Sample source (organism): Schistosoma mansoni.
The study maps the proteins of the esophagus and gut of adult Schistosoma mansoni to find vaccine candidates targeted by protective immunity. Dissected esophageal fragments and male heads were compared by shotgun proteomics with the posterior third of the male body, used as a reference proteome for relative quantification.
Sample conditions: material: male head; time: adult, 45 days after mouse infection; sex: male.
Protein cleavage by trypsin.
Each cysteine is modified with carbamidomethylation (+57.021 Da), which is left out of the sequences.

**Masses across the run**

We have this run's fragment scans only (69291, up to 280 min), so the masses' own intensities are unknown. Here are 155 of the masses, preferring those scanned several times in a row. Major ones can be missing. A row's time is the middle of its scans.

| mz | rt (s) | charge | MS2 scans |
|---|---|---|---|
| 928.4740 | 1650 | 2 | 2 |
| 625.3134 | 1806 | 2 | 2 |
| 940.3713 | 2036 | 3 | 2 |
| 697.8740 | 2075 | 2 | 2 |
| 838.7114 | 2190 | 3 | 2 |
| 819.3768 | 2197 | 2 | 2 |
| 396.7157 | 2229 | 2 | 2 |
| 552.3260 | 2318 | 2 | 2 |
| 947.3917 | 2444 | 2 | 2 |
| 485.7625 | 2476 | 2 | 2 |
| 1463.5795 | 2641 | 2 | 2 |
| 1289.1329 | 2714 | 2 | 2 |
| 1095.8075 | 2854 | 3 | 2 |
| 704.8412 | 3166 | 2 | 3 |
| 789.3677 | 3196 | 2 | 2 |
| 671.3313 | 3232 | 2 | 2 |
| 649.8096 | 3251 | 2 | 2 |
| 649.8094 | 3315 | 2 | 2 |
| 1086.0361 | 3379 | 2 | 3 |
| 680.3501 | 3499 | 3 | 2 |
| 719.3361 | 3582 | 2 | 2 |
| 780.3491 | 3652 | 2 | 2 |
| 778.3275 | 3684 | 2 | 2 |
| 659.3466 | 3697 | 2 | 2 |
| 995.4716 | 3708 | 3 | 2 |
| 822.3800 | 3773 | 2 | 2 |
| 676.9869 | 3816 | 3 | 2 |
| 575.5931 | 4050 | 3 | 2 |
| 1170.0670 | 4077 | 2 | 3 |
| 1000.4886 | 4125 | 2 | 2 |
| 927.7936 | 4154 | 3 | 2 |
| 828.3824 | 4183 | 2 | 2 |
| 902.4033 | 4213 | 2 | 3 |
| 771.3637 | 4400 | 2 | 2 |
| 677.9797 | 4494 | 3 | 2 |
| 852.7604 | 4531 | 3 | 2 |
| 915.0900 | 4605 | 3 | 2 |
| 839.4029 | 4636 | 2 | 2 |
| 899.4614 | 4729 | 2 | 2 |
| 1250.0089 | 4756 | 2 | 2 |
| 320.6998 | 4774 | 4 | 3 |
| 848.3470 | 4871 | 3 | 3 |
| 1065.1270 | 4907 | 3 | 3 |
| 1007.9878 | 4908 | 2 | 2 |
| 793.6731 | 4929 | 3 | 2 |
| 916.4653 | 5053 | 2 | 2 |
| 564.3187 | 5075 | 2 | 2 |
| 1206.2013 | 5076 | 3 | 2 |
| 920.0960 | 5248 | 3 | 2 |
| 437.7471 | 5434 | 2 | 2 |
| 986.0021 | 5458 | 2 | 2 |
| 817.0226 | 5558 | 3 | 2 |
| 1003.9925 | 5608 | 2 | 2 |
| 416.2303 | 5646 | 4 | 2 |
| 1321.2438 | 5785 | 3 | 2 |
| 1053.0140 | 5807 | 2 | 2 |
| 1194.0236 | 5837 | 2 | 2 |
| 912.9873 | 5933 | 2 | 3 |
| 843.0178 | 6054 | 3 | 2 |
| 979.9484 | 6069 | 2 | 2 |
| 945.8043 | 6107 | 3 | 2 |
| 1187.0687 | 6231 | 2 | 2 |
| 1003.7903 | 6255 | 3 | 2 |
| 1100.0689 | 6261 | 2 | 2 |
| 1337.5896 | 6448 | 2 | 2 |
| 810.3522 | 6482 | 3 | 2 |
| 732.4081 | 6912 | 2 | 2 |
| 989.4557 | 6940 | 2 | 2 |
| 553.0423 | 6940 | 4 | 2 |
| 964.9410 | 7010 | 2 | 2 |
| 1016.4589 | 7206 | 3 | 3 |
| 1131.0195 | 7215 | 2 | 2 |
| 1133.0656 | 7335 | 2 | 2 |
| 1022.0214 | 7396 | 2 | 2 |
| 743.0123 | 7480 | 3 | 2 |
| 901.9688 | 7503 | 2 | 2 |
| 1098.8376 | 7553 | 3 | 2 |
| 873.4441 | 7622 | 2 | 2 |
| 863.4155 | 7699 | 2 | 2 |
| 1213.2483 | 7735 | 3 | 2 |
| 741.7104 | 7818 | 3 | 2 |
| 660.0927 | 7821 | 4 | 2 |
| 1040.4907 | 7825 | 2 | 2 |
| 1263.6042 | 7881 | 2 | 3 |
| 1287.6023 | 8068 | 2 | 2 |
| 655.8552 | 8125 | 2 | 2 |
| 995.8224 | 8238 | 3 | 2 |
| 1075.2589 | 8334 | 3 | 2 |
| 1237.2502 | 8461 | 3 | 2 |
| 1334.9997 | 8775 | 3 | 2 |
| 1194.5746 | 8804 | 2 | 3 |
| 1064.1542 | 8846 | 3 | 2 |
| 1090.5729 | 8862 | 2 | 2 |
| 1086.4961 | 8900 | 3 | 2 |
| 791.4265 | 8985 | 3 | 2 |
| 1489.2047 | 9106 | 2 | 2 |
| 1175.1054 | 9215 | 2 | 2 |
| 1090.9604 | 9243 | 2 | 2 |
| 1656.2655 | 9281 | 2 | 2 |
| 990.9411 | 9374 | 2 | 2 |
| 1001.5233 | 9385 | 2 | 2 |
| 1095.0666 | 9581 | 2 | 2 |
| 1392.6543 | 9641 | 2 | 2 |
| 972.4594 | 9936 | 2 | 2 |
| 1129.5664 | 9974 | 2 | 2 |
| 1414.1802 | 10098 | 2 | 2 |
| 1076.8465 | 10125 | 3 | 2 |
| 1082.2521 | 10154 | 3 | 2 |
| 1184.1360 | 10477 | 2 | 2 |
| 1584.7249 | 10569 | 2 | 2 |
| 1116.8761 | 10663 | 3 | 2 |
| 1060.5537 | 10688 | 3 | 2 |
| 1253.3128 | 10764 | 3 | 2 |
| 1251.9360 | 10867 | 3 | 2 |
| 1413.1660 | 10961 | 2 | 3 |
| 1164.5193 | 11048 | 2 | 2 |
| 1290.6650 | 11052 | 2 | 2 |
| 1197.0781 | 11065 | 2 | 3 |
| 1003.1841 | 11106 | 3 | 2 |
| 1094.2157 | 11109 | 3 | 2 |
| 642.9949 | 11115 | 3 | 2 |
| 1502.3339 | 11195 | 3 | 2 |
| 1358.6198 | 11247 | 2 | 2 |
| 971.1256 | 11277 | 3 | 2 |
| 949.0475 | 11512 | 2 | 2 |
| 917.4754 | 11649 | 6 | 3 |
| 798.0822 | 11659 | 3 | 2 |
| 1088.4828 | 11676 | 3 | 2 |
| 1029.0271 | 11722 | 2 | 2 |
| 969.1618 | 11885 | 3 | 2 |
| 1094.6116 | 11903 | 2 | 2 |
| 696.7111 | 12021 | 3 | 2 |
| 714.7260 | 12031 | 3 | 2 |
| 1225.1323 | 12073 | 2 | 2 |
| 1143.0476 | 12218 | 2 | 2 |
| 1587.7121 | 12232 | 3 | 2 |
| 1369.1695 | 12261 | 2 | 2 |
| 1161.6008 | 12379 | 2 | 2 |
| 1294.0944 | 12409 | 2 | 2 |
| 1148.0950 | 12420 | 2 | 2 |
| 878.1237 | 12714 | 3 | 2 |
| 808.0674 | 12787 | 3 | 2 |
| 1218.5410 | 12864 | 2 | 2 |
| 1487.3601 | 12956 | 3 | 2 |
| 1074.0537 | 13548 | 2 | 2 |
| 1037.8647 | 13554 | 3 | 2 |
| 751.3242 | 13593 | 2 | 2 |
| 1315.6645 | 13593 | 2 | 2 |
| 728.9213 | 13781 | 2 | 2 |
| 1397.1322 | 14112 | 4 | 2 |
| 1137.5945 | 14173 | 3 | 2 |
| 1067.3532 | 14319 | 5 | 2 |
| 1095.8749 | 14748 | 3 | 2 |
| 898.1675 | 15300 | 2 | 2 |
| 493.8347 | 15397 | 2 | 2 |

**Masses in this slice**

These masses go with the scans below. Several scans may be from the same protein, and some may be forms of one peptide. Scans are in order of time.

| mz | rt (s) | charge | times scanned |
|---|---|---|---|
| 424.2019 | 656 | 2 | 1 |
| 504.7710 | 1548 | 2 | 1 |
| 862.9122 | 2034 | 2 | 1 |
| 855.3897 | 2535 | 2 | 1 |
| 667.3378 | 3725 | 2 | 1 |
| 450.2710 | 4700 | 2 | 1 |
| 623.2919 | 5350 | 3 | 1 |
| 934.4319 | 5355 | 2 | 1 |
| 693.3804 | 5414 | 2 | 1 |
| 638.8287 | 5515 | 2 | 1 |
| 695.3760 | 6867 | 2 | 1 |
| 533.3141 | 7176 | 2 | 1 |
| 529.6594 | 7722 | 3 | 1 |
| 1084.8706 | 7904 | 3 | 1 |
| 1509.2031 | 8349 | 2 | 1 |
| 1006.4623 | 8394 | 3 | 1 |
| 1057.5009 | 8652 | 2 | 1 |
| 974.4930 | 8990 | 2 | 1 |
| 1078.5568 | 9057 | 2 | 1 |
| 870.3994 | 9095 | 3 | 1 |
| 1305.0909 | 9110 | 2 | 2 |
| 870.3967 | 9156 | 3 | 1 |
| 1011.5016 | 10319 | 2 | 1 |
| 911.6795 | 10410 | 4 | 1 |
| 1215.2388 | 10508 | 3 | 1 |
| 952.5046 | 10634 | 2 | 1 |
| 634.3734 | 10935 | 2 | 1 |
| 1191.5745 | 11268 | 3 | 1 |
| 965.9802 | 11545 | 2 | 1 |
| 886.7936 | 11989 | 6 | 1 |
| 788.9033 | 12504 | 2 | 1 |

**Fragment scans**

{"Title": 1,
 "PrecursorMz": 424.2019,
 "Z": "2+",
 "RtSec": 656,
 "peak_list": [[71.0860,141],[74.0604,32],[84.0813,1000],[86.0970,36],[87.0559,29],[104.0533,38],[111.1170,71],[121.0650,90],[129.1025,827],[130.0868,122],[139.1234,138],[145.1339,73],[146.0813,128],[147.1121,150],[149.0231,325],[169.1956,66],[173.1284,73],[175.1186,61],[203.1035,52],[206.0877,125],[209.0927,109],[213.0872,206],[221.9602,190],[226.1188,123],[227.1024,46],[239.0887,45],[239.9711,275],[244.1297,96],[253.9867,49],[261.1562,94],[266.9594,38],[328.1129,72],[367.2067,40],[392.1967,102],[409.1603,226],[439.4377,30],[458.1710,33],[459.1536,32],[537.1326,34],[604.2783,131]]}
Plausible peptides:
  KDPDMNK, confident, 99%
From: Antigen Sm21.7 (SM21.7, P32070)
Peaks accounted for:
147.1121: y1
261.1562: y2
392.1967: y3
604.2783: y5
244.1297: b2
129.1025: y1-H2O
130.0868: y1-NH3
226.1188: b2-H2O
227.1024: b2-NH3
84.0813: imm. K-NH3
87.0559: imm. N
104.0533: imm. M

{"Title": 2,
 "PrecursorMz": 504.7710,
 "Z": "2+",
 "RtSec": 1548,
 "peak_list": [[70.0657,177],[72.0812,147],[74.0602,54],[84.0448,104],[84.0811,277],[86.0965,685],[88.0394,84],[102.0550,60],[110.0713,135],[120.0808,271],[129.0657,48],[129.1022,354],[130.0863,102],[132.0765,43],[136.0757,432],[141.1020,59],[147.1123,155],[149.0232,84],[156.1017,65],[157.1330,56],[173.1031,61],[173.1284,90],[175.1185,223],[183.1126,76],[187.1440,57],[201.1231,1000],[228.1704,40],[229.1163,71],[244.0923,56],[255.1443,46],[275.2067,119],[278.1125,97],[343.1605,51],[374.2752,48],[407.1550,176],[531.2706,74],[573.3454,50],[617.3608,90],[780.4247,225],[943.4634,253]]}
Plausible peptides:
  DIYNEVKK, confident, 98%
From: Antigen Sm21.7 (SM21.7, P32070)
Peaks accounted for:
147.1123: y1
275.2067: y2
374.2752: y3
617.3608: y5
780.4247: y6
229.1163: b2
129.1022: y1-H2O
130.0863: y1-NH3
88.0394: a1
201.1231: a2
228.1704: internal-VK
244.0923: internal-NE
278.1125: internal-YN
343.1605: internal-NEV
407.1550: internal-YNE
72.0812: imm. V
84.0448: imm. E-H2O
84.0811: imm. K-NH3
86.0965: imm. L/I
102.0550: imm. E
136.0757: imm. Y

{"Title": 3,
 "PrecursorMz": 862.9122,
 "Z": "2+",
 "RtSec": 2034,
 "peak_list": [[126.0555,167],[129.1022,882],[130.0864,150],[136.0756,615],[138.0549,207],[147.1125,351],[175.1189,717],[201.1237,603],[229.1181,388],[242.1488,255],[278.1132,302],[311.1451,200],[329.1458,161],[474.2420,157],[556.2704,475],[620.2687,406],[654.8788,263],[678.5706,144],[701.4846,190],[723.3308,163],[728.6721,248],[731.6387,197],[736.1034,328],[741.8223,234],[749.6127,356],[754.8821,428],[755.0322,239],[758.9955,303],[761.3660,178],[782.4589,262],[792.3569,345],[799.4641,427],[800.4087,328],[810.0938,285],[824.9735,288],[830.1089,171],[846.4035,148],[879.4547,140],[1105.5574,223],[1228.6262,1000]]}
Plausible peptides:
  DIYNEVKKDPDM[Oxidation]NK, possible, 60%
From: Antigen Sm21.7 (SM21.7, P32070), if the peptide is right
Peaks accounted for:
147.1125: y1
620.2687: y5
229.1181: b2
1105.5574: b9
129.1022: y1-H2O
130.0864: y1-NH3
556.2704: y5-CH4SO
201.1237: a2
136.0756: imm. Y

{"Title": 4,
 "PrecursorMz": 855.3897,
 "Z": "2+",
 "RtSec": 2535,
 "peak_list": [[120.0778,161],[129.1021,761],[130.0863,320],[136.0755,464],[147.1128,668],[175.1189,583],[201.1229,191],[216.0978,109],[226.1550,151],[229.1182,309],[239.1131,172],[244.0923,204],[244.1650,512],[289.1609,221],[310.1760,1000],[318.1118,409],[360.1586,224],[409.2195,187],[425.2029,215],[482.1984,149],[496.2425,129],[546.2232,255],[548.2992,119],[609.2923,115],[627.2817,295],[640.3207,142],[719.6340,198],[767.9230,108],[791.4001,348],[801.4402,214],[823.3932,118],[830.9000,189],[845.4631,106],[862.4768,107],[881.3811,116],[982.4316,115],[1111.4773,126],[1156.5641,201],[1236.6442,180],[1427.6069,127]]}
Plausible peptides:
  HTDQVM[Oxidation]YSCGSLAPK, probable, 90%
From: HEAT repeat protein (G4LVD2)
Peaks accounted for:
147.1128: y1
244.1650: y2
239.1131: b2
482.1984: b4
129.1021: y1-H2O
130.0863: y1-NH3
226.1550: y2-H2O
1111.4773: y10-H2O
136.0755: imm. Y

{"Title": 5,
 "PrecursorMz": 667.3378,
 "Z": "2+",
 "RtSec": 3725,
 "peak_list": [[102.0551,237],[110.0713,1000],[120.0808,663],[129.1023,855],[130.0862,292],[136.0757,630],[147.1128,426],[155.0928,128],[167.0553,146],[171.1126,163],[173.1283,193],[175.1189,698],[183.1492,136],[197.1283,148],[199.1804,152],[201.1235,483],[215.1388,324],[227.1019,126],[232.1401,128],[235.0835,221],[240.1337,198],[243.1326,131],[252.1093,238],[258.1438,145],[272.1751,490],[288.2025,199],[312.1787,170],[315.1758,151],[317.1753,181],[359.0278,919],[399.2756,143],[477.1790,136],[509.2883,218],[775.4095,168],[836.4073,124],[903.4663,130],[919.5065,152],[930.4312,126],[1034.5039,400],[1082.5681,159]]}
Plausible peptides:
  WIMQQQSTVGR, probable, 90%
From: Uncharacterized protein (G4VJ49)
Peaks accounted for:
175.1189: y1
232.1401: y2
775.4095: y7
903.4663: y8
1034.5039: y9
315.1758: y6-H2O++
272.1751: a2

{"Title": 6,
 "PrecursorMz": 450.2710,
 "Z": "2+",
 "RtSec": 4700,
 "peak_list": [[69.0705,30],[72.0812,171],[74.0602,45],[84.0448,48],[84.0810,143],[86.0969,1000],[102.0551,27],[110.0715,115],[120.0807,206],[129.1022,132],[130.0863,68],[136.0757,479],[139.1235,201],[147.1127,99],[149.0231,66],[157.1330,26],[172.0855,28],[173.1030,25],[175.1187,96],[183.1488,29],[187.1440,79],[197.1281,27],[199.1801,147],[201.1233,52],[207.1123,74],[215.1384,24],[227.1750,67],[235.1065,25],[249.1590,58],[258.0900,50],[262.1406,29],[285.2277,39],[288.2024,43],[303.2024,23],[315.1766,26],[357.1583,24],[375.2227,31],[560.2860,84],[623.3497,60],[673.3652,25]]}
Plausible peptides:
  LLLPCVGK, confident, 98%
From: HEAT repeat protein (G4LVD2)
Peaks accounted for:
147.1127: y1
303.2024: y3
560.2860: y5
673.3652: y6
227.1750: b2
129.1022: y1-H2O
130.0863: y1-NH3
199.1801: a2
258.0900: internal-PC
357.1583: internal-PCV
72.0812: imm. V
84.0810: imm. K-NH3
86.0969: imm. L/I

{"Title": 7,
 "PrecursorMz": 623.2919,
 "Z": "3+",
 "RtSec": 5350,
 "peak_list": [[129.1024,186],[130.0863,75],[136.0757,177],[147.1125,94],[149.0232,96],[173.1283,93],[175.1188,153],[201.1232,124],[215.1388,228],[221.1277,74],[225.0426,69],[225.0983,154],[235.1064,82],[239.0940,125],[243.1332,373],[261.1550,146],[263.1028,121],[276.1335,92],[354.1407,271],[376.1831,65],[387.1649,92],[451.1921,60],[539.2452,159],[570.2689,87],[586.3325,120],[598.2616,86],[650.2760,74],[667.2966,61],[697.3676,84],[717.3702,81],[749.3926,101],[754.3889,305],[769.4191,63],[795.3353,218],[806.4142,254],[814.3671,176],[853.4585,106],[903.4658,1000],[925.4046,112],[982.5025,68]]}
Plausible peptides:
  SHEPFQSIQFQYDNK, confident, 99%
From: Antigen Sm21.7 (SM21.7, P32070)
Peaks accounted for:
147.1125: y1
261.1550: y2
376.1831: y3
539.2452: y4
667.2966: y5
814.3671: y6
225.0983: b2
354.1407: b3
451.1921: b4
598.2616: b5
129.1024: y1-H2O
130.0863: y1-NH3
650.2760: y5-NH3
925.4046: y7-NH3
795.3353: b7-H2O
570.2689: a5
136.0757: imm. Y

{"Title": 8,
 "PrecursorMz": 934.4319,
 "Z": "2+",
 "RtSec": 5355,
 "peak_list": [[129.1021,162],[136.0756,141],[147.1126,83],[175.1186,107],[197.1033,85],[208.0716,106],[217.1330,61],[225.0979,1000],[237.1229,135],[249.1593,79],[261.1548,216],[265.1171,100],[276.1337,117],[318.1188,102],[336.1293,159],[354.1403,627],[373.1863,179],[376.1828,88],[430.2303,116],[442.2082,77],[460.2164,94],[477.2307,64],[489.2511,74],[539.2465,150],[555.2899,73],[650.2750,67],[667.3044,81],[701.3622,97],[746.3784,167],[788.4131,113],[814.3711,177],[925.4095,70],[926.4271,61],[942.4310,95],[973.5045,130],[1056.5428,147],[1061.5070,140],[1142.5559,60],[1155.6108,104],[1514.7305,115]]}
The same neutral mass as scan 7, in a different charge state and at about the same time. Shared peaks include that scan's b2, b3, y1, y2, y3, y4, y5 and y6.
Plausible peptides:
  SHEPFQSIQFQYDNK, confident, 99%
From: Antigen Sm21.7 (SM21.7, P32070)
Peaks accounted for:
147.1126: y1
261.1548: y2
376.1828: y3
539.2465: y4
667.3044: y5
814.3711: y6
942.4310: y7
1142.5559: y9
1514.7305: y12
225.0979: b2
354.1403: b3
926.4271: b8
129.1021: y1-H2O
650.2750: y5-NH3
925.4095: y7-NH3
336.1293: b3-H2O
197.1033: a2
276.1337: internal-FQ
373.1863: internal-PFQ
460.2164: internal-PFQS
701.3622: internal-PFQSIQ
136.0756: imm. Y

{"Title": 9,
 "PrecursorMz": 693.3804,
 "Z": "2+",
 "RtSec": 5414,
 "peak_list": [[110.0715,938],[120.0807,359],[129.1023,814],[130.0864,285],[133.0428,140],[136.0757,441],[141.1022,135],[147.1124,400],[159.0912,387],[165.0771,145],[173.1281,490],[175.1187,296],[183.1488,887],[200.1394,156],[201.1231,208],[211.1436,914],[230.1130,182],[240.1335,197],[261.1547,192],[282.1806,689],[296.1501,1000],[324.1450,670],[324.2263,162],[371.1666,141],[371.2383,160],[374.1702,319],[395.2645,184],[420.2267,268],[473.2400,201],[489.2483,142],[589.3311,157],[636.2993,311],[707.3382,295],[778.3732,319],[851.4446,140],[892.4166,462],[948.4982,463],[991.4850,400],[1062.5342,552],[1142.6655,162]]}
Plausible peptides:
  LPLAVNAASECLK, probable, 90%
From: HEAT repeat protein (G4LVD2)
Peaks accounted for:
147.1124: y1
420.2267: y3
636.2993: y5
707.3382: y6
778.3732: y7
892.4166: y8
991.4850: y9
211.1436: b2
324.2263: b3
395.2645: b4
129.1023: y1-H2O
130.0864: y1-NH3
183.1488: a2
230.1130: internal-AAS
282.1806: internal-PLA
133.0428: imm. C(cam)

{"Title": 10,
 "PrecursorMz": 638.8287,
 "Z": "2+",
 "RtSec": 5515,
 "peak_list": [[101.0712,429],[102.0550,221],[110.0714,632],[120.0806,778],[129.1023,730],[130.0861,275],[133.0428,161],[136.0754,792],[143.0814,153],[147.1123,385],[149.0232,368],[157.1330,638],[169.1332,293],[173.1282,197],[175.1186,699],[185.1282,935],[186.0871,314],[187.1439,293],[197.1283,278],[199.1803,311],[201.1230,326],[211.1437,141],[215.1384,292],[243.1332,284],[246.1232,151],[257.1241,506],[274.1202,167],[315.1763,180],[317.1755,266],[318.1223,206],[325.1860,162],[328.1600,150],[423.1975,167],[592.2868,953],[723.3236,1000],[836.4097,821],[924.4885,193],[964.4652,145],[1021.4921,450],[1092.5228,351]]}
Plausible peptides:
  IAAGQLMGSLCR, confident, 99%
From: HEAT repeat protein (G4LVD2)
Peaks accounted for:
175.1186: y1
592.2868: y5
723.3236: y6
836.4097: y7
964.4652: y8
1021.4921: y9
1092.5228: y10
185.1282: b2
318.1223: y2-NH3
924.4885: b10-H2O
157.1330: a2
143.0814: internal-AA
173.1282: internal-SL-CO
186.0871: internal-GQ
201.1230: internal-SL
257.1241: internal-AGQ
274.1202: internal-LC
328.1600: internal-AAGQ
101.0712: imm. Q
133.0428: imm. C(cam)

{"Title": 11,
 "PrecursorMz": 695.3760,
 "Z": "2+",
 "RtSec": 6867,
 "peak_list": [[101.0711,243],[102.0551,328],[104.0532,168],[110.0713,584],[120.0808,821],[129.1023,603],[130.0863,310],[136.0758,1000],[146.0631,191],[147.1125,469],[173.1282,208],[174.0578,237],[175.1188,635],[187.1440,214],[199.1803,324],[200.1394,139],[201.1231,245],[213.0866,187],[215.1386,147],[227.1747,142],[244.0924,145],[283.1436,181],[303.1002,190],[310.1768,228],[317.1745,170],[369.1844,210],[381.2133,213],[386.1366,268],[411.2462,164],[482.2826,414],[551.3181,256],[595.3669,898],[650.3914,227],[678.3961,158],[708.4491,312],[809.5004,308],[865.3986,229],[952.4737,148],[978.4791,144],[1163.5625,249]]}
Plausible peptides:
  LIGQISNMFPNR, probable, 90%
From: HEAT repeat protein (G4LVD2)
Peaks accounted for:
175.1188: y1
865.3986: y7
978.4791: y8
1163.5625: y10
227.1747: b2
369.1844: y3-NH3
199.1803: a2
101.0711: imm. Q
104.0532: imm. M
120.0808: imm. F

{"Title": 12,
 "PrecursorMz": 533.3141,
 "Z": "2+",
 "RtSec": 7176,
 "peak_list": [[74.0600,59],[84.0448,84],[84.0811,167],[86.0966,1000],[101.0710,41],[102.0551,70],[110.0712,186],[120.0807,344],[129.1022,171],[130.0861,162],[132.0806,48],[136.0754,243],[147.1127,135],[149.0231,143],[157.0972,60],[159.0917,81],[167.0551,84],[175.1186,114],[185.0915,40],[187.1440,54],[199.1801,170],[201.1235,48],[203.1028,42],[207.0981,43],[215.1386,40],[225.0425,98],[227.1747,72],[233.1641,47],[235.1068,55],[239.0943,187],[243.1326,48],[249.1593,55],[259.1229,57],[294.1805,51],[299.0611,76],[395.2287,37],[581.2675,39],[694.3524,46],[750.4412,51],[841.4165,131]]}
Plausible peptides:
  TTILELTFK, confident, 99%
From: HEAT repeat protein (G4LVD2)
Peaks accounted for:
147.1127: y1
294.1805: y2
395.2287: y3
750.4412: y6
203.1028: b2
129.1022: y1-H2O
130.0861: y1-NH3
185.0915: b2-H2O
74.0600: a1
187.1440: internal-TI-CO
199.1801: internal-IL-CO
215.1386: internal-TI
227.1747: internal-IL
243.1326: internal-LE
84.0448: imm. E-H2O
84.0811: imm. K-NH3
86.0966: imm. L/I
102.0551: imm. E
120.0807: imm. F

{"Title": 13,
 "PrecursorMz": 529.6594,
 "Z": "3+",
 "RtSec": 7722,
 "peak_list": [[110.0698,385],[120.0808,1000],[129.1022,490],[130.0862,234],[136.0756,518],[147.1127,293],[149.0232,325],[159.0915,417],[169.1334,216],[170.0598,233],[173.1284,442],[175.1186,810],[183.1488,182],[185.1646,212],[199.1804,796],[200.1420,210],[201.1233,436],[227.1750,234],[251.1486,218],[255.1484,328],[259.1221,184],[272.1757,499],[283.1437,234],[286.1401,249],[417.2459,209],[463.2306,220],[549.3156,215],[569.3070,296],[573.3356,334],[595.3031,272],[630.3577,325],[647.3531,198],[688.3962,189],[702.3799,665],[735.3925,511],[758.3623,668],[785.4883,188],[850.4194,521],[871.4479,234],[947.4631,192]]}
Plausible peptides:
  IIPVEHLAINLNLK, possible, 60%
From: DDRGK domain-containing protein 1 (G4VLV7), if the peptide is right
Peaks accounted for:
147.1127: y1
785.4883: y7
227.1750: b2
129.1022: y1-H2O
130.0862: y1-NH3
199.1804: a2
110.0698: imm. H

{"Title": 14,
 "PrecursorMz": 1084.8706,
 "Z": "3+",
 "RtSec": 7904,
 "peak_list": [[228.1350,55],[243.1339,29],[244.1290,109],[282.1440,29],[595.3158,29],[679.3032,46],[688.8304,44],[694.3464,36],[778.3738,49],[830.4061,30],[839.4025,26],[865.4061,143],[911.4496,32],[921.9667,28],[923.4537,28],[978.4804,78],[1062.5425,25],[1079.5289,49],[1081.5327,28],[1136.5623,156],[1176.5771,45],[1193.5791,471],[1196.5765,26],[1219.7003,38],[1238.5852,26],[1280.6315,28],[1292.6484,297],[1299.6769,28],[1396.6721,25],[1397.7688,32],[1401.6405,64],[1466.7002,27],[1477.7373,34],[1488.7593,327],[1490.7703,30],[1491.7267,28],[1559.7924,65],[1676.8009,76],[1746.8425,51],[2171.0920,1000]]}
Plausible peptides:
  QVAEENSLEVSHAIADAPVVGGTLSVNSESSR, probable, 90%
From: Charged multivesicular body protein 1a (A0A3Q0KG83)
Peaks accounted for:
679.3032: y6
778.3738: y7
865.4061: y8
978.4804: y9
1079.5289: y10
1136.5623: y11
1193.5791: y12
1292.6484: y13
1488.7593: y15
1559.7924: y16
1477.7373: y29++
228.1350: b2
282.1440: b3-NH3
1081.5327: b10-H2O
688.8304: b13-H2O++
1676.8009: b16-NH3
1746.8425: b17-H2O
243.1339: internal-LE

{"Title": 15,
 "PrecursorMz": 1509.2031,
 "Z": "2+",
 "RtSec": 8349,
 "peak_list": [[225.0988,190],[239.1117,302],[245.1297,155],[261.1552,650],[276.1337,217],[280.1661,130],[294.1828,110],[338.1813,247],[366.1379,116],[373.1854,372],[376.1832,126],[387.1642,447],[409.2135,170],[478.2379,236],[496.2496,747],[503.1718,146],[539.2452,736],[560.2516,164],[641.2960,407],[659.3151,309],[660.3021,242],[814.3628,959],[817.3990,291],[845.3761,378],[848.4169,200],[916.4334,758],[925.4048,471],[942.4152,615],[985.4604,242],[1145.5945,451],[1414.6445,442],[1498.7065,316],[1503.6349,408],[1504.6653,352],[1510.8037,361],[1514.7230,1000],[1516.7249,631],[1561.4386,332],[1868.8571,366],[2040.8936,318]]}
Relative to scan 7, this peptide measures about 1149.54 Da heavier. Shared peaks include that scan's y2, y3, y4 and y6.
Plausible peptides:
  AVTHSYWASFSHEPFQSIQFQYDNK, probable, 90%
From: Antigen Sm21.7 (SM21.7, P32070)
Peaks accounted for:
261.1552: y2
376.1832: y3
539.2452: y4
814.3628: y6
942.4152: y7
1514.7230: y12
409.2135: b4
496.2496: b5
659.3151: b6
916.4334: b8
925.4048: y7-NH3
478.2379: b5-H2O
641.2960: b6-H2O
985.4604: b9-H2O
225.0988: internal-HS
239.1117: internal-TH
245.1297: internal-PF
276.1337: internal-FQ
338.1813: internal-VTH
373.1854: internal-PFQ

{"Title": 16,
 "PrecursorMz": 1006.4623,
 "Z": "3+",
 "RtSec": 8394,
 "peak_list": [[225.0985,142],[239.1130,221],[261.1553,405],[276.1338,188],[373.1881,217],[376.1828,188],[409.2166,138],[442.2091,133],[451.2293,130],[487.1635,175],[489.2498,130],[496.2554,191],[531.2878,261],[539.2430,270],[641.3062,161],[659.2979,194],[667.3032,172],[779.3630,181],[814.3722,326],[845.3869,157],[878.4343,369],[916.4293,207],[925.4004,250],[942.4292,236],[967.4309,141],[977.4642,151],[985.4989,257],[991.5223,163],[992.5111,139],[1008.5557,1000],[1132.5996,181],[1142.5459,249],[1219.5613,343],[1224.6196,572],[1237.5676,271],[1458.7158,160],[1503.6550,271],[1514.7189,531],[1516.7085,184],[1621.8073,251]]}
Same neutral mass as scan 15, at another charge. Shared peaks include scan 15's b5, b8, y2, y3, y4, y6, y7 and y12.
Plausible peptides:
  AVTHSYWASFSHEPFQSIQFQYDNK, confident, 99%
From: Antigen Sm21.7 (SM21.7, P32070)
Peaks accounted for:
261.1553: y2
376.1828: y3
539.2430: y4
667.3032: y5
814.3722: y6
942.4292: y7
1142.5459: y9
1514.7189: y12
409.2166: b4
496.2554: b5
845.3869: b7
916.4293: b8
1237.5676: b11
1503.6550: b13
925.4004: y7-NH3
641.3062: b6-H2O
1219.5613: b11-H2O
225.0985: internal-HS
239.1130: internal-TH
276.1338: internal-FQ
373.1881: internal-PFQ

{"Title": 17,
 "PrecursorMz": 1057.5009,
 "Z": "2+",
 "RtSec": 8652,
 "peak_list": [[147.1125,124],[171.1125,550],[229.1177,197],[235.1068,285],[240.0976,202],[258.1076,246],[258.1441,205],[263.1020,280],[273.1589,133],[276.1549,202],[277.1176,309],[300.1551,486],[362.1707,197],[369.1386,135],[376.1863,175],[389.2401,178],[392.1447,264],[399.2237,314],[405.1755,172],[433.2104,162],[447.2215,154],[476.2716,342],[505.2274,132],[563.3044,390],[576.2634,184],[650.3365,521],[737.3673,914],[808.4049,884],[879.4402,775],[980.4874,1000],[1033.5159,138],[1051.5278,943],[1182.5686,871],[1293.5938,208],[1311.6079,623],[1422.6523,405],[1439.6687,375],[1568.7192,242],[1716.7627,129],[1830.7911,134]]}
Plausible peptides: unidentified

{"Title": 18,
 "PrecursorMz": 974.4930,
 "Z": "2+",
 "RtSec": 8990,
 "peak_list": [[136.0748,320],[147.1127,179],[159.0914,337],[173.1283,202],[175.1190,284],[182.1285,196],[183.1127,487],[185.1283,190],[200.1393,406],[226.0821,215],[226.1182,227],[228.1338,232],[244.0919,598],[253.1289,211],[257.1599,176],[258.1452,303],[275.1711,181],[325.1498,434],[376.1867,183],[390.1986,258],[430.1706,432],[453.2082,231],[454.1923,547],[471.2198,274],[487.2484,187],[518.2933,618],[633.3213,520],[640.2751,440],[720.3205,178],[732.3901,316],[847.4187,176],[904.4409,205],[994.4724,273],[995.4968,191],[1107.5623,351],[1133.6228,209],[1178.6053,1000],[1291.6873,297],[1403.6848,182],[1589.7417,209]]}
Plausible peptides:
  QVNEWIALFDVDKDQK, confident, 99%
From: Antigen Sm21.7 (SM21.7, P32070)
Peaks accounted for:
147.1127: y1
275.1711: y2
390.1986: y3
518.2933: y4
633.3213: y5
732.3901: y6
847.4187: y7
1107.5623: y9
1178.6053: y10
1291.6873: y11
228.1338: b2
471.2198: b4
257.1599: y2-H2O
258.1452: y2-NH3
325.1498: b3-NH3
453.2082: b4-H2O
454.1923: b4-NH3
640.2751: b5-NH3
200.1393: a2
185.1283: internal-IA
226.0821: internal-NE-H2O
244.0919: internal-NE
376.1867: internal-LFD
430.1706: internal-NEW
159.0914: imm. W

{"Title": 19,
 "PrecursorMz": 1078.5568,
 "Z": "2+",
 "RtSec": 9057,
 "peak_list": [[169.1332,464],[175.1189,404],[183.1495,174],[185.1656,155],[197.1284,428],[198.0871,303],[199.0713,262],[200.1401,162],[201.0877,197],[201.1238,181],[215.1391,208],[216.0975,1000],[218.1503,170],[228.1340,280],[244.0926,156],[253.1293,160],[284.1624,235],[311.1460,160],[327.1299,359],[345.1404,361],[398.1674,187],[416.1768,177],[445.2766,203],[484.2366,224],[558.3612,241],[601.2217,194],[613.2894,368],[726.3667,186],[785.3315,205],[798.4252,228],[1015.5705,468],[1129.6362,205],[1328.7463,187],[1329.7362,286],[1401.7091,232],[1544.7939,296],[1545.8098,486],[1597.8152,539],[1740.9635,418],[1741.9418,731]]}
Plausible peptides:
  NTEAPVSEAELSLQELNIAK, probable, 90%
From: HEAT repeat protein (G4LVD2)
Peaks accounted for:
218.1503: y2
445.2766: y4
558.3612: y5
1015.5705: y9
1328.7463: y12
216.0975: b2
345.1404: b3
416.1768: b4
200.1401: y2-H2O
201.1238: y2-NH3
198.0871: b2-H2O
199.0713: b2-NH3
327.1299: b3-H2O
398.1674: b4-H2O
169.1332: internal-PV-CO
197.1284: internal-PV
201.0877: internal-EA
228.1340: internal-LN
284.1624: internal-PVS
484.2366: internal-PVSEA

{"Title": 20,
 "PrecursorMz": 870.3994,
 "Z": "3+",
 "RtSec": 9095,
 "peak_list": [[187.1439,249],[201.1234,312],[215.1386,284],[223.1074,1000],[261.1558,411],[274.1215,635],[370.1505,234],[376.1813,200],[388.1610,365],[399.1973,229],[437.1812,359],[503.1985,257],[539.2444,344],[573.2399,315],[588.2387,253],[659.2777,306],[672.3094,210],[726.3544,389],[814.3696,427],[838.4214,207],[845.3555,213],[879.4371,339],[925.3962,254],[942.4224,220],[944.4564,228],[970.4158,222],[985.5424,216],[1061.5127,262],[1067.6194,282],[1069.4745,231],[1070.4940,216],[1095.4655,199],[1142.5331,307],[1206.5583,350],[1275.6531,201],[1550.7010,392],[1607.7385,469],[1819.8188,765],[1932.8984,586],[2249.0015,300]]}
Compared with scan 16, this peptide measures about 408.19 Da lighter. Shared peaks include that scan's y2, y3, y4, y6, y7 and y9. Moved by the same mass: scan 16's b13 to 1095.4655 (b9 here).
Plausible peptides:
  SYWASFSHEPFQSIQFQYDNK, probable, 90%
From: Antigen Sm21.7 (SM21.7, P32070)
Peaks accounted for:
261.1558: y2
376.1813: y3
539.2444: y4
814.3696: y6
942.4224: y7
1142.5331: y9
437.1812: b3
1095.4655: b9
925.3962: y7-NH3
223.1074: a2

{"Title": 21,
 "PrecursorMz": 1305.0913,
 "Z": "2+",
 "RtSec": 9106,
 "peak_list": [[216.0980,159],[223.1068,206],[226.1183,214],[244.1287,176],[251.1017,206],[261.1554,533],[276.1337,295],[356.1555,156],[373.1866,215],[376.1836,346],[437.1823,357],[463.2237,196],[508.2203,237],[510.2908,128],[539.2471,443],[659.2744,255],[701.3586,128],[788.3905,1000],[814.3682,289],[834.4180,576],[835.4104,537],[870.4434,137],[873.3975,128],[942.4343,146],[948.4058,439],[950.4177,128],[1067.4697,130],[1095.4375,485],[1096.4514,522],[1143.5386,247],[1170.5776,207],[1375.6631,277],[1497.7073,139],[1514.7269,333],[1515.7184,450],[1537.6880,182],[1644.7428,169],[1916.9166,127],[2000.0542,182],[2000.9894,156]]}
The same neutral mass as scan 20, at another charge and at about the same time. The peaks in common include scan 20's b3, y2, y3, y4, y6 and y7.
Plausible peptides:
  SYWASFSHEPFQSIQFQYDNK, probable, 90%
From: Antigen Sm21.7 (SM21.7, P32070)
Peaks accounted for:
261.1554: y2
376.1836: y3
539.2471: y4
814.3682: y6
942.4343: y7
1514.7269: y12
251.1017: b2
437.1823: b3
508.2203: b4
1095.4375: b9
244.1287: y2-NH3
1497.7073: y12-NH3
948.4058: b8-H2O
223.1068: a2
373.1866: internal-PFQ
701.3586: internal-PFQSIQ
1515.7184: y12 iso1

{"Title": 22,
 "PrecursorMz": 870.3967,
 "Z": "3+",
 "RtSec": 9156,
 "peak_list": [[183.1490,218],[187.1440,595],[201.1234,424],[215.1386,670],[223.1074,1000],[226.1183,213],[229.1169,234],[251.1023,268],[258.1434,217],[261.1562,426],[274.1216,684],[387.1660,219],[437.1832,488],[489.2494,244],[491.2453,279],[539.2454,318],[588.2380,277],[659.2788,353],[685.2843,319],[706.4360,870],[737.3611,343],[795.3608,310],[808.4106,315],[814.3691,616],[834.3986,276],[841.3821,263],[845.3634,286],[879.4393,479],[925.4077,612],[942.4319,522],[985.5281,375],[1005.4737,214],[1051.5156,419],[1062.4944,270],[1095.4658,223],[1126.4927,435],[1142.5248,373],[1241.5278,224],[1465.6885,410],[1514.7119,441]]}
The same neutral mass as scan 21, at another charge. The peaks in common include that scan's b2, b3, y2, y4, y6, y7 and y12.
Plausible peptides:
  SYWASFSHEPFQSIQFQYDNK, probable, 90%
From: Antigen Sm21.7 (SM21.7, P32070)
Peaks accounted for:
261.1562: y2
539.2454: y4
814.3691: y6
942.4319: y7
1514.7119: y12
841.3821: y20+++
251.1023: b2
437.1832: b3
1095.4658: b9
925.4077: y7-NH3
223.1074: a2

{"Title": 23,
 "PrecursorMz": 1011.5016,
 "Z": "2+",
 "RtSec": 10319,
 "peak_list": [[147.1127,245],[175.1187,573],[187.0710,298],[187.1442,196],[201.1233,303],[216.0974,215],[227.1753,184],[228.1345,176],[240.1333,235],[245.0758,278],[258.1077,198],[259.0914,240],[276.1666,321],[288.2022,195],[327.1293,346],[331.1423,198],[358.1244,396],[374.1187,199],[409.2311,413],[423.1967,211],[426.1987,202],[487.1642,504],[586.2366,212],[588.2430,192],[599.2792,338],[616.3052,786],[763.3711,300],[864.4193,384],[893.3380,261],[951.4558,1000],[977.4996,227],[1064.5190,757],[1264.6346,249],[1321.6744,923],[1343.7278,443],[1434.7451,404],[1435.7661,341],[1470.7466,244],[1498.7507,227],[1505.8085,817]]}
Plausible peptides:
  DAACVALGSLISTFPNETR, confident, 99%
From: HEAT repeat protein (G4LVD2)
Peaks accounted for:
175.1187: y1
276.1666: y2
616.3052: y5
763.3711: y6
864.4193: y7
951.4558: y8
1321.6744: y12
1434.7451: y13
1505.8085: y14
187.0710: b2
258.1077: b3
588.2430: b6
599.2792: y5-NH3
201.1233: internal-SL
227.1753: internal-LI
331.1423: internal-ACV

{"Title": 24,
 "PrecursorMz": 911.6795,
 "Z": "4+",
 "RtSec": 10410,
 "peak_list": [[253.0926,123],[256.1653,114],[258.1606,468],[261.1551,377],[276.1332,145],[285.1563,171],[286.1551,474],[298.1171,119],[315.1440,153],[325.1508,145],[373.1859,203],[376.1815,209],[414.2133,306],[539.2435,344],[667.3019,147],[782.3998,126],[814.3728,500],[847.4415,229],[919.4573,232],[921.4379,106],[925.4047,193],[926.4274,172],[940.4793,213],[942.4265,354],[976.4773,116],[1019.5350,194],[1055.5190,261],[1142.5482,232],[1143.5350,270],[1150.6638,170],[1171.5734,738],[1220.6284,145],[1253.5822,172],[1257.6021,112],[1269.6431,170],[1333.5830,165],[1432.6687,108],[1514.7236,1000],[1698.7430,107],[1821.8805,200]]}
Against scan 15, the neutral mass is about 626.30 Da heavier. Recurring here: that scan's y2, y3, y4, y6, y7 and y12.
Plausible peptides:
  VWQVNAVTHSYWASFSHEPFQSIQFQYDNK, probable, 90%
From: Antigen Sm21.7 (SM21.7, P32070)
Peaks accounted for:
261.1551: y2
376.1815: y3
539.2435: y4
667.3019: y5
814.3728: y6
942.4265: y7
1055.5190: y8
1142.5482: y9
1514.7236: y12
286.1551: b2
414.2133: b3
325.1508: y5-H2O++
925.4047: y7-NH3
1253.5822: y10-NH3
258.1606: a2
276.1332: internal-FQ
285.1563: internal-VNA
315.1440: internal-WQ
373.1859: internal-PFQ

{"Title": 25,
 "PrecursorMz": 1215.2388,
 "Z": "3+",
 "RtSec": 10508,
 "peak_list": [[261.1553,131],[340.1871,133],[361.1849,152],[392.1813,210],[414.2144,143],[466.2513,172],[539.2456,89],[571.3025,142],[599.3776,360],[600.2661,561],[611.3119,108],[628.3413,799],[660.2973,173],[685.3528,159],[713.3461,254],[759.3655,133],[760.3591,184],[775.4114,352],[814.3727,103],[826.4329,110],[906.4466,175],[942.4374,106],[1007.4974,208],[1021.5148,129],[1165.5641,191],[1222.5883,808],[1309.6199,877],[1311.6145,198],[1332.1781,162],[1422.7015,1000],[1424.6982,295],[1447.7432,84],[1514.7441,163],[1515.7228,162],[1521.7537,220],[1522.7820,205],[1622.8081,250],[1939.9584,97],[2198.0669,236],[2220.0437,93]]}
The same neutral mass as scan 24, in a different charge state, but 2 min later. Recurring here: that scan's b3, y2, y4, y6, y7 and y12.
Plausible peptides:
  VWQVNAVTHSYWASFSHEPFQSIQFQYDNK, possible, 60%
From: Antigen Sm21.7 (SM21.7, P32070), if the peptide is right
Peaks accounted for:
261.1553: y2
539.2456: y4
814.3727: y6
942.4374: y7
1514.7441: y12
414.2144: b3

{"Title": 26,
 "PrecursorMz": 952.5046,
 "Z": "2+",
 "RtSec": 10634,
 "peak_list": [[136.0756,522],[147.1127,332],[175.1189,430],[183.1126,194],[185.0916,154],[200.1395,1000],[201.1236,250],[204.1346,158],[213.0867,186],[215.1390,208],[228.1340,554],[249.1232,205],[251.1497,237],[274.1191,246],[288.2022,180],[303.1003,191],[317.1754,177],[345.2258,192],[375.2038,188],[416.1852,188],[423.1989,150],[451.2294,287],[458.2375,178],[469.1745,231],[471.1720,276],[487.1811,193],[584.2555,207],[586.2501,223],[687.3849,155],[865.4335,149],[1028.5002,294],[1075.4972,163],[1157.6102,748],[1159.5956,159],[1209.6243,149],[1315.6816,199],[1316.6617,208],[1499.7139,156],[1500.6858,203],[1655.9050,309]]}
Plausible peptides:
  NIFTLSAPEDEINSLIK, probable, 90%
From: Charged multivesicular body protein 1a (A0A3Q0KG83)
Peaks accounted for:
147.1127: y1
1157.6102: y10
1315.6816: y12
228.1340: b2
375.2038: b3
458.2375: b4-H2O
200.1395: a2
471.1720: internal-PEDE
584.2555: internal-PEDEI

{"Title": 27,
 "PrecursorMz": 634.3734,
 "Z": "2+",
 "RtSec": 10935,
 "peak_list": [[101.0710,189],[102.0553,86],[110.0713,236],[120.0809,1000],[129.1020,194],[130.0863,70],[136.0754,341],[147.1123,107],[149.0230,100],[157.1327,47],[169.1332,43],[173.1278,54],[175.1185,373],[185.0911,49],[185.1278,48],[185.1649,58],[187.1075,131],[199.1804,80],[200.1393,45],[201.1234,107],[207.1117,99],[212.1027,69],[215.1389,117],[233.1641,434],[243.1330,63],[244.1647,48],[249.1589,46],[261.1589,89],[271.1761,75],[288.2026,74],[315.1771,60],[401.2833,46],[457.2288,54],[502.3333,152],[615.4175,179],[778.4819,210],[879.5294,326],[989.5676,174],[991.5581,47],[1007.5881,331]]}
Plausible peptides:
  FIQTYLTLLR, confident, 99%
From: Antigen Sm21.7 (SM21.7, P32070)
Peaks accounted for:
175.1185: y1
288.2026: y2
401.2833: y3
502.3333: y4
615.4175: y5
778.4819: y6
879.5294: y7
1007.5881: y8
261.1589: b2
271.1761: y2-NH3
989.5676: y8-H2O
233.1641: a2
215.1389: internal-LT
101.0710: imm. Q
120.0809: imm. F
136.0754: imm. Y

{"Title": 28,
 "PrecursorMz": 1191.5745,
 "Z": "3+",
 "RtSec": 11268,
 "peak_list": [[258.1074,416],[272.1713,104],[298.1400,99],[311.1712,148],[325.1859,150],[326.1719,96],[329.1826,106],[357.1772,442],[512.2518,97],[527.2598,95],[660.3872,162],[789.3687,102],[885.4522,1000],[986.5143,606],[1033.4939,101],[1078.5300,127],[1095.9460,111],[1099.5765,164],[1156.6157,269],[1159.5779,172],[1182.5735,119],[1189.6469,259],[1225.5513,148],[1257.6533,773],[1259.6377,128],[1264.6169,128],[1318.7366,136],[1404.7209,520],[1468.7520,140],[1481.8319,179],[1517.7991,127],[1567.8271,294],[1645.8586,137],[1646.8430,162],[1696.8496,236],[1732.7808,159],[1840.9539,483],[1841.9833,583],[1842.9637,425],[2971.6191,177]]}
Plausible peptides:
  ADAVCTFAYCDSLEKPVQLFTGITPGCIVSPR, probable, 90%
From: Inosine triphosphate pyrophosphatase (A0A3Q0KGU1)
Peaks accounted for:
272.1713: y2
885.4522: y8
986.5143: y9
1099.5765: y10
1156.6157: y11
1257.6533: y12
1404.7209: y13
1517.7991: y14
1645.8586: y15
1841.9833: y17
258.1074: b3
357.1772: b4
329.1826: a4
325.1859: internal-PVQ
527.2598: internal-PGCIV

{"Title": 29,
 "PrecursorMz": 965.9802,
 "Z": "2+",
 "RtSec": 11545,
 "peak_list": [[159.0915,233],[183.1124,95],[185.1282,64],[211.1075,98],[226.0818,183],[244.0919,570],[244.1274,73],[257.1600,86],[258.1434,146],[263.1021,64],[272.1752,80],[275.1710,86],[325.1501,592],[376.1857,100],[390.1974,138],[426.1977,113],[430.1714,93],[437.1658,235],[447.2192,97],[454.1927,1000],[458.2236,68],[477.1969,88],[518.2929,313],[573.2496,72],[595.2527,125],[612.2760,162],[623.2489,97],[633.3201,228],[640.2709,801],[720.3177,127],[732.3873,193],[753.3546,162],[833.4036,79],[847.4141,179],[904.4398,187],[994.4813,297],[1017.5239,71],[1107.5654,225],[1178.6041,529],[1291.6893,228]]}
Compared with scan 18, this peptide measures about 17.03 Da lighter. Shared peaks include that scan's y3, y4, y5, y6, y7, y9, y10 and y11. Shifted by that mass: scan 18's b2 to 211.1075, b4 to 454.1927.
Plausible peptides:
  [Gln->pyro-Glu]-QVNEWIALFDVDKDQK, confident, 99%
From: Antigen Sm21.7 (SM21.7, P32070)
Peaks accounted for:
275.1710: y2
390.1974: y3
518.2929: y4
633.3201: y5
732.3873: y6
847.4141: y7
994.4813: y8
1107.5654: y9
1178.6041: y10
1291.6893: y11
211.1075: b2
325.1501: b3
454.1927: b4
640.2709: b5
753.3546: b6
257.1600: y2-H2O
258.1434: y2-NH3
437.1658: b4-NH3
623.2489: b5-NH3
183.1124: a2
426.1977: a4
612.2760: a5
185.1282: internal-IA
226.0818: internal-NE-H2O
244.0919: internal-NE
244.1274: internal-DK
263.1021: internal-FD
376.1857: internal-LFD
430.1714: internal-NEW
458.2236: internal-DVDK
477.1969: internal-FDVD
159.0915: imm. W

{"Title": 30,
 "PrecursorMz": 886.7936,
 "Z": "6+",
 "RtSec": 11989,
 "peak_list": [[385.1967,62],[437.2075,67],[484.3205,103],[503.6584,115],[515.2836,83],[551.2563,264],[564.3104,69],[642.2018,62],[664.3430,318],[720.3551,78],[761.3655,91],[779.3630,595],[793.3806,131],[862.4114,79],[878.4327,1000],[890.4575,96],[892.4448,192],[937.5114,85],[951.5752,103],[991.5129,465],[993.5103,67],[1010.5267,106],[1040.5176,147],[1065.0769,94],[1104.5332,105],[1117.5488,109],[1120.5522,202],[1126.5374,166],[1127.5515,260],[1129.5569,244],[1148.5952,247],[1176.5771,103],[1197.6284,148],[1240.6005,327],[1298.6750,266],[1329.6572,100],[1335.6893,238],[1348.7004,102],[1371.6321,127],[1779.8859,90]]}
Plausible peptides: not identified

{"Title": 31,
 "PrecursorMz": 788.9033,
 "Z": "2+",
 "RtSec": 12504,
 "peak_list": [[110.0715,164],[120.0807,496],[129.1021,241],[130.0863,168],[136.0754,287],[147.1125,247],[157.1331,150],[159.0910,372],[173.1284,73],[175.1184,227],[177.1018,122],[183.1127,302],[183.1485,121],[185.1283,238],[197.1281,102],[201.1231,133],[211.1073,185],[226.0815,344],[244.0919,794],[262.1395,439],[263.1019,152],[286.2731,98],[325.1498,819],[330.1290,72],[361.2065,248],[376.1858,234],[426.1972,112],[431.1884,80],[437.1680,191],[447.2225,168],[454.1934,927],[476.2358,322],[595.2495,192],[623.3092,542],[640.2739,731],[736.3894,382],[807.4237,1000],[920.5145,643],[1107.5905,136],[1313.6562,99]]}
Against scan 18, the neutral mass is about 371.18 Da lighter. Shared peaks include that scan's y1. Shifted by that mass: that scan's y5 to 262.1395 (y2 here), y6 to 361.2065 (y3 here), y7 to 476.2358 (y4 here), y9 to 736.3894 (y6 here), y10 to 807.4237 (y7 here).
Plausible peptides:
  QVNEWIALFDVDK, confident, 99%
From: Antigen Sm21.7 (SM21.7, P32070)
Peaks accounted for:
147.1125: y1
262.1395: y2
361.2065: y3
476.2358: y4
623.3092: y5
736.3894: y6
807.4237: y7
920.5145: y8
129.1021: y1-H2O
130.0863: y1-NH3
211.1073: b2-NH3
325.1498: b3-NH3
454.1934: b4-NH3
640.2739: b5-NH3
157.1331: internal-IA-CO
185.1283: internal-IA
226.0815: internal-NE-H2O
244.0919: internal-NE
263.1019: internal-FD
330.1290: internal-DVD
376.1858: internal-LFD
447.2225: internal-ALFD
120.0807: imm. F
159.0910: imm. W

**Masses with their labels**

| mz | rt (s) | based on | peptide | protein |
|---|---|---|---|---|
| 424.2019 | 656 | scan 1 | KDPDMNK | SM21.7 |
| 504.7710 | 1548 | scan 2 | DIYNEVKK | SM21.7 |
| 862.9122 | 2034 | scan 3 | DIYNEVKKDPDM[Oxidation]NK (uncertain) | SM21.7, if the peptide is right |
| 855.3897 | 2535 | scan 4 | HTDQVM[Oxidation]YSCGSLAPK | HEAT repeat protein (G4LVD2) |
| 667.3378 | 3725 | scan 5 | WIMQQQSTVGR | Uncharacterized protein (G4VJ49) |
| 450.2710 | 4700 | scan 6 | LLLPCVGK | HEAT repeat protein (G4LVD2) |
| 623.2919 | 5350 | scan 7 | SHEPFQSIQFQYDNK | SM21.7 |
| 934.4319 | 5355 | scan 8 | SHEPFQSIQFQYDNK | SM21.7 |
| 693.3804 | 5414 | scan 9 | LPLAVNAASECLK | HEAT repeat protein (G4LVD2) |
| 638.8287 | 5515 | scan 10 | IAAGQLMGSLCR | HEAT repeat protein (G4LVD2) |
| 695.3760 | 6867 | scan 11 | LIGQISNMFPNR | HEAT repeat protein (G4LVD2) |
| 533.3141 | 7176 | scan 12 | TTILELTFK | HEAT repeat protein (G4LVD2) |
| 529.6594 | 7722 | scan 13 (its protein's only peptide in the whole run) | IIPVEHLAINLNLK (uncertain) | DDRGK domain-containing protein 1 (G4VLV7), if the peptide is right (rests on one peptide) |
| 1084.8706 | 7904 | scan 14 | QVAEENSLEVSHAIADAPVVGGTLSVNSESSR | Charged multivesicular body protein 1a (A0A3Q0KG83) |
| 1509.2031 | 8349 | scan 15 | AVTHSYWASFSHEPFQSIQFQYDNK | SM21.7 |
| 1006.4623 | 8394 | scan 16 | AVTHSYWASFSHEPFQSIQFQYDNK | SM21.7 |
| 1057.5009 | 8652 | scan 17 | unknown | - |
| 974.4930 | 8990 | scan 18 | QVNEWIALFDVDKDQK | SM21.7 |
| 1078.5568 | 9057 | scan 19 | NTEAPVSEAELSLQELNIAK | HEAT repeat protein (G4LVD2) |
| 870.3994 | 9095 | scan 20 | SYWASFSHEPFQSIQFQYDNK | SM21.7 |
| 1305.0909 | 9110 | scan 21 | SYWASFSHEPFQSIQFQYDNK | SM21.7 |
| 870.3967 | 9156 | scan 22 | SYWASFSHEPFQSIQFQYDNK | SM21.7 |
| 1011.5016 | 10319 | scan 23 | DAACVALGSLISTFPNETR | HEAT repeat protein (G4LVD2) |
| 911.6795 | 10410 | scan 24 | VWQVNAVTHSYWASFSHEPFQSIQFQYDNK | SM21.7 |
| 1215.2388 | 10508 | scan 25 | VWQVNAVTHSYWASFSHEPFQSIQFQYDNK (uncertain) | SM21.7, if the peptide is right |
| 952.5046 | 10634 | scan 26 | NIFTLSAPEDEINSLIK | Charged multivesicular body protein 1a (A0A3Q0KG83) |
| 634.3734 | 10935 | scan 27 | FIQTYLTLLR | SM21.7 |
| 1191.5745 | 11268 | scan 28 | ADAVCTFAYCDSLEKPVQLFTGITPGCIVSPR | Inosine triphosphate pyrophosphatase (A0A3Q0KGU1) |
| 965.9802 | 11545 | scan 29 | [Gln->pyro-Glu]-QVNEWIALFDVDKDQK | SM21.7 |
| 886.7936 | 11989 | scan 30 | unknown | - |
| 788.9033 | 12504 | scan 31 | QVNEWIALFDVDK | SM21.7 |

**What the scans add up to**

- Scans 1, 2, 7, 8, 15, 16, 18, 20, 21, 22, 24, 27, 29 and 31: 9 peptides of Antigen Sm21.7 (SM21.7, P32070). These scans cover residues 8-17, 41-56, 116-129 and 145-174 of its 184 residues. Scans 3 and 25 may belong here too.
- Scans 4, 6, 9, 10, 11, 12, 19 and 23: 8 peptides of HEAT repeat protein (G4LVD2). These scans cover residues 114-125, 150-169, 217-225, 385-392, 410-428, 524-538, 569-580 and 643-655 of its 689 residues.
- Scans 14 and 26: 2 peptides of Charged multivesicular body protein 1a (A0A3Q0KG83). These scans cover residues 143-191 of its 212 residues.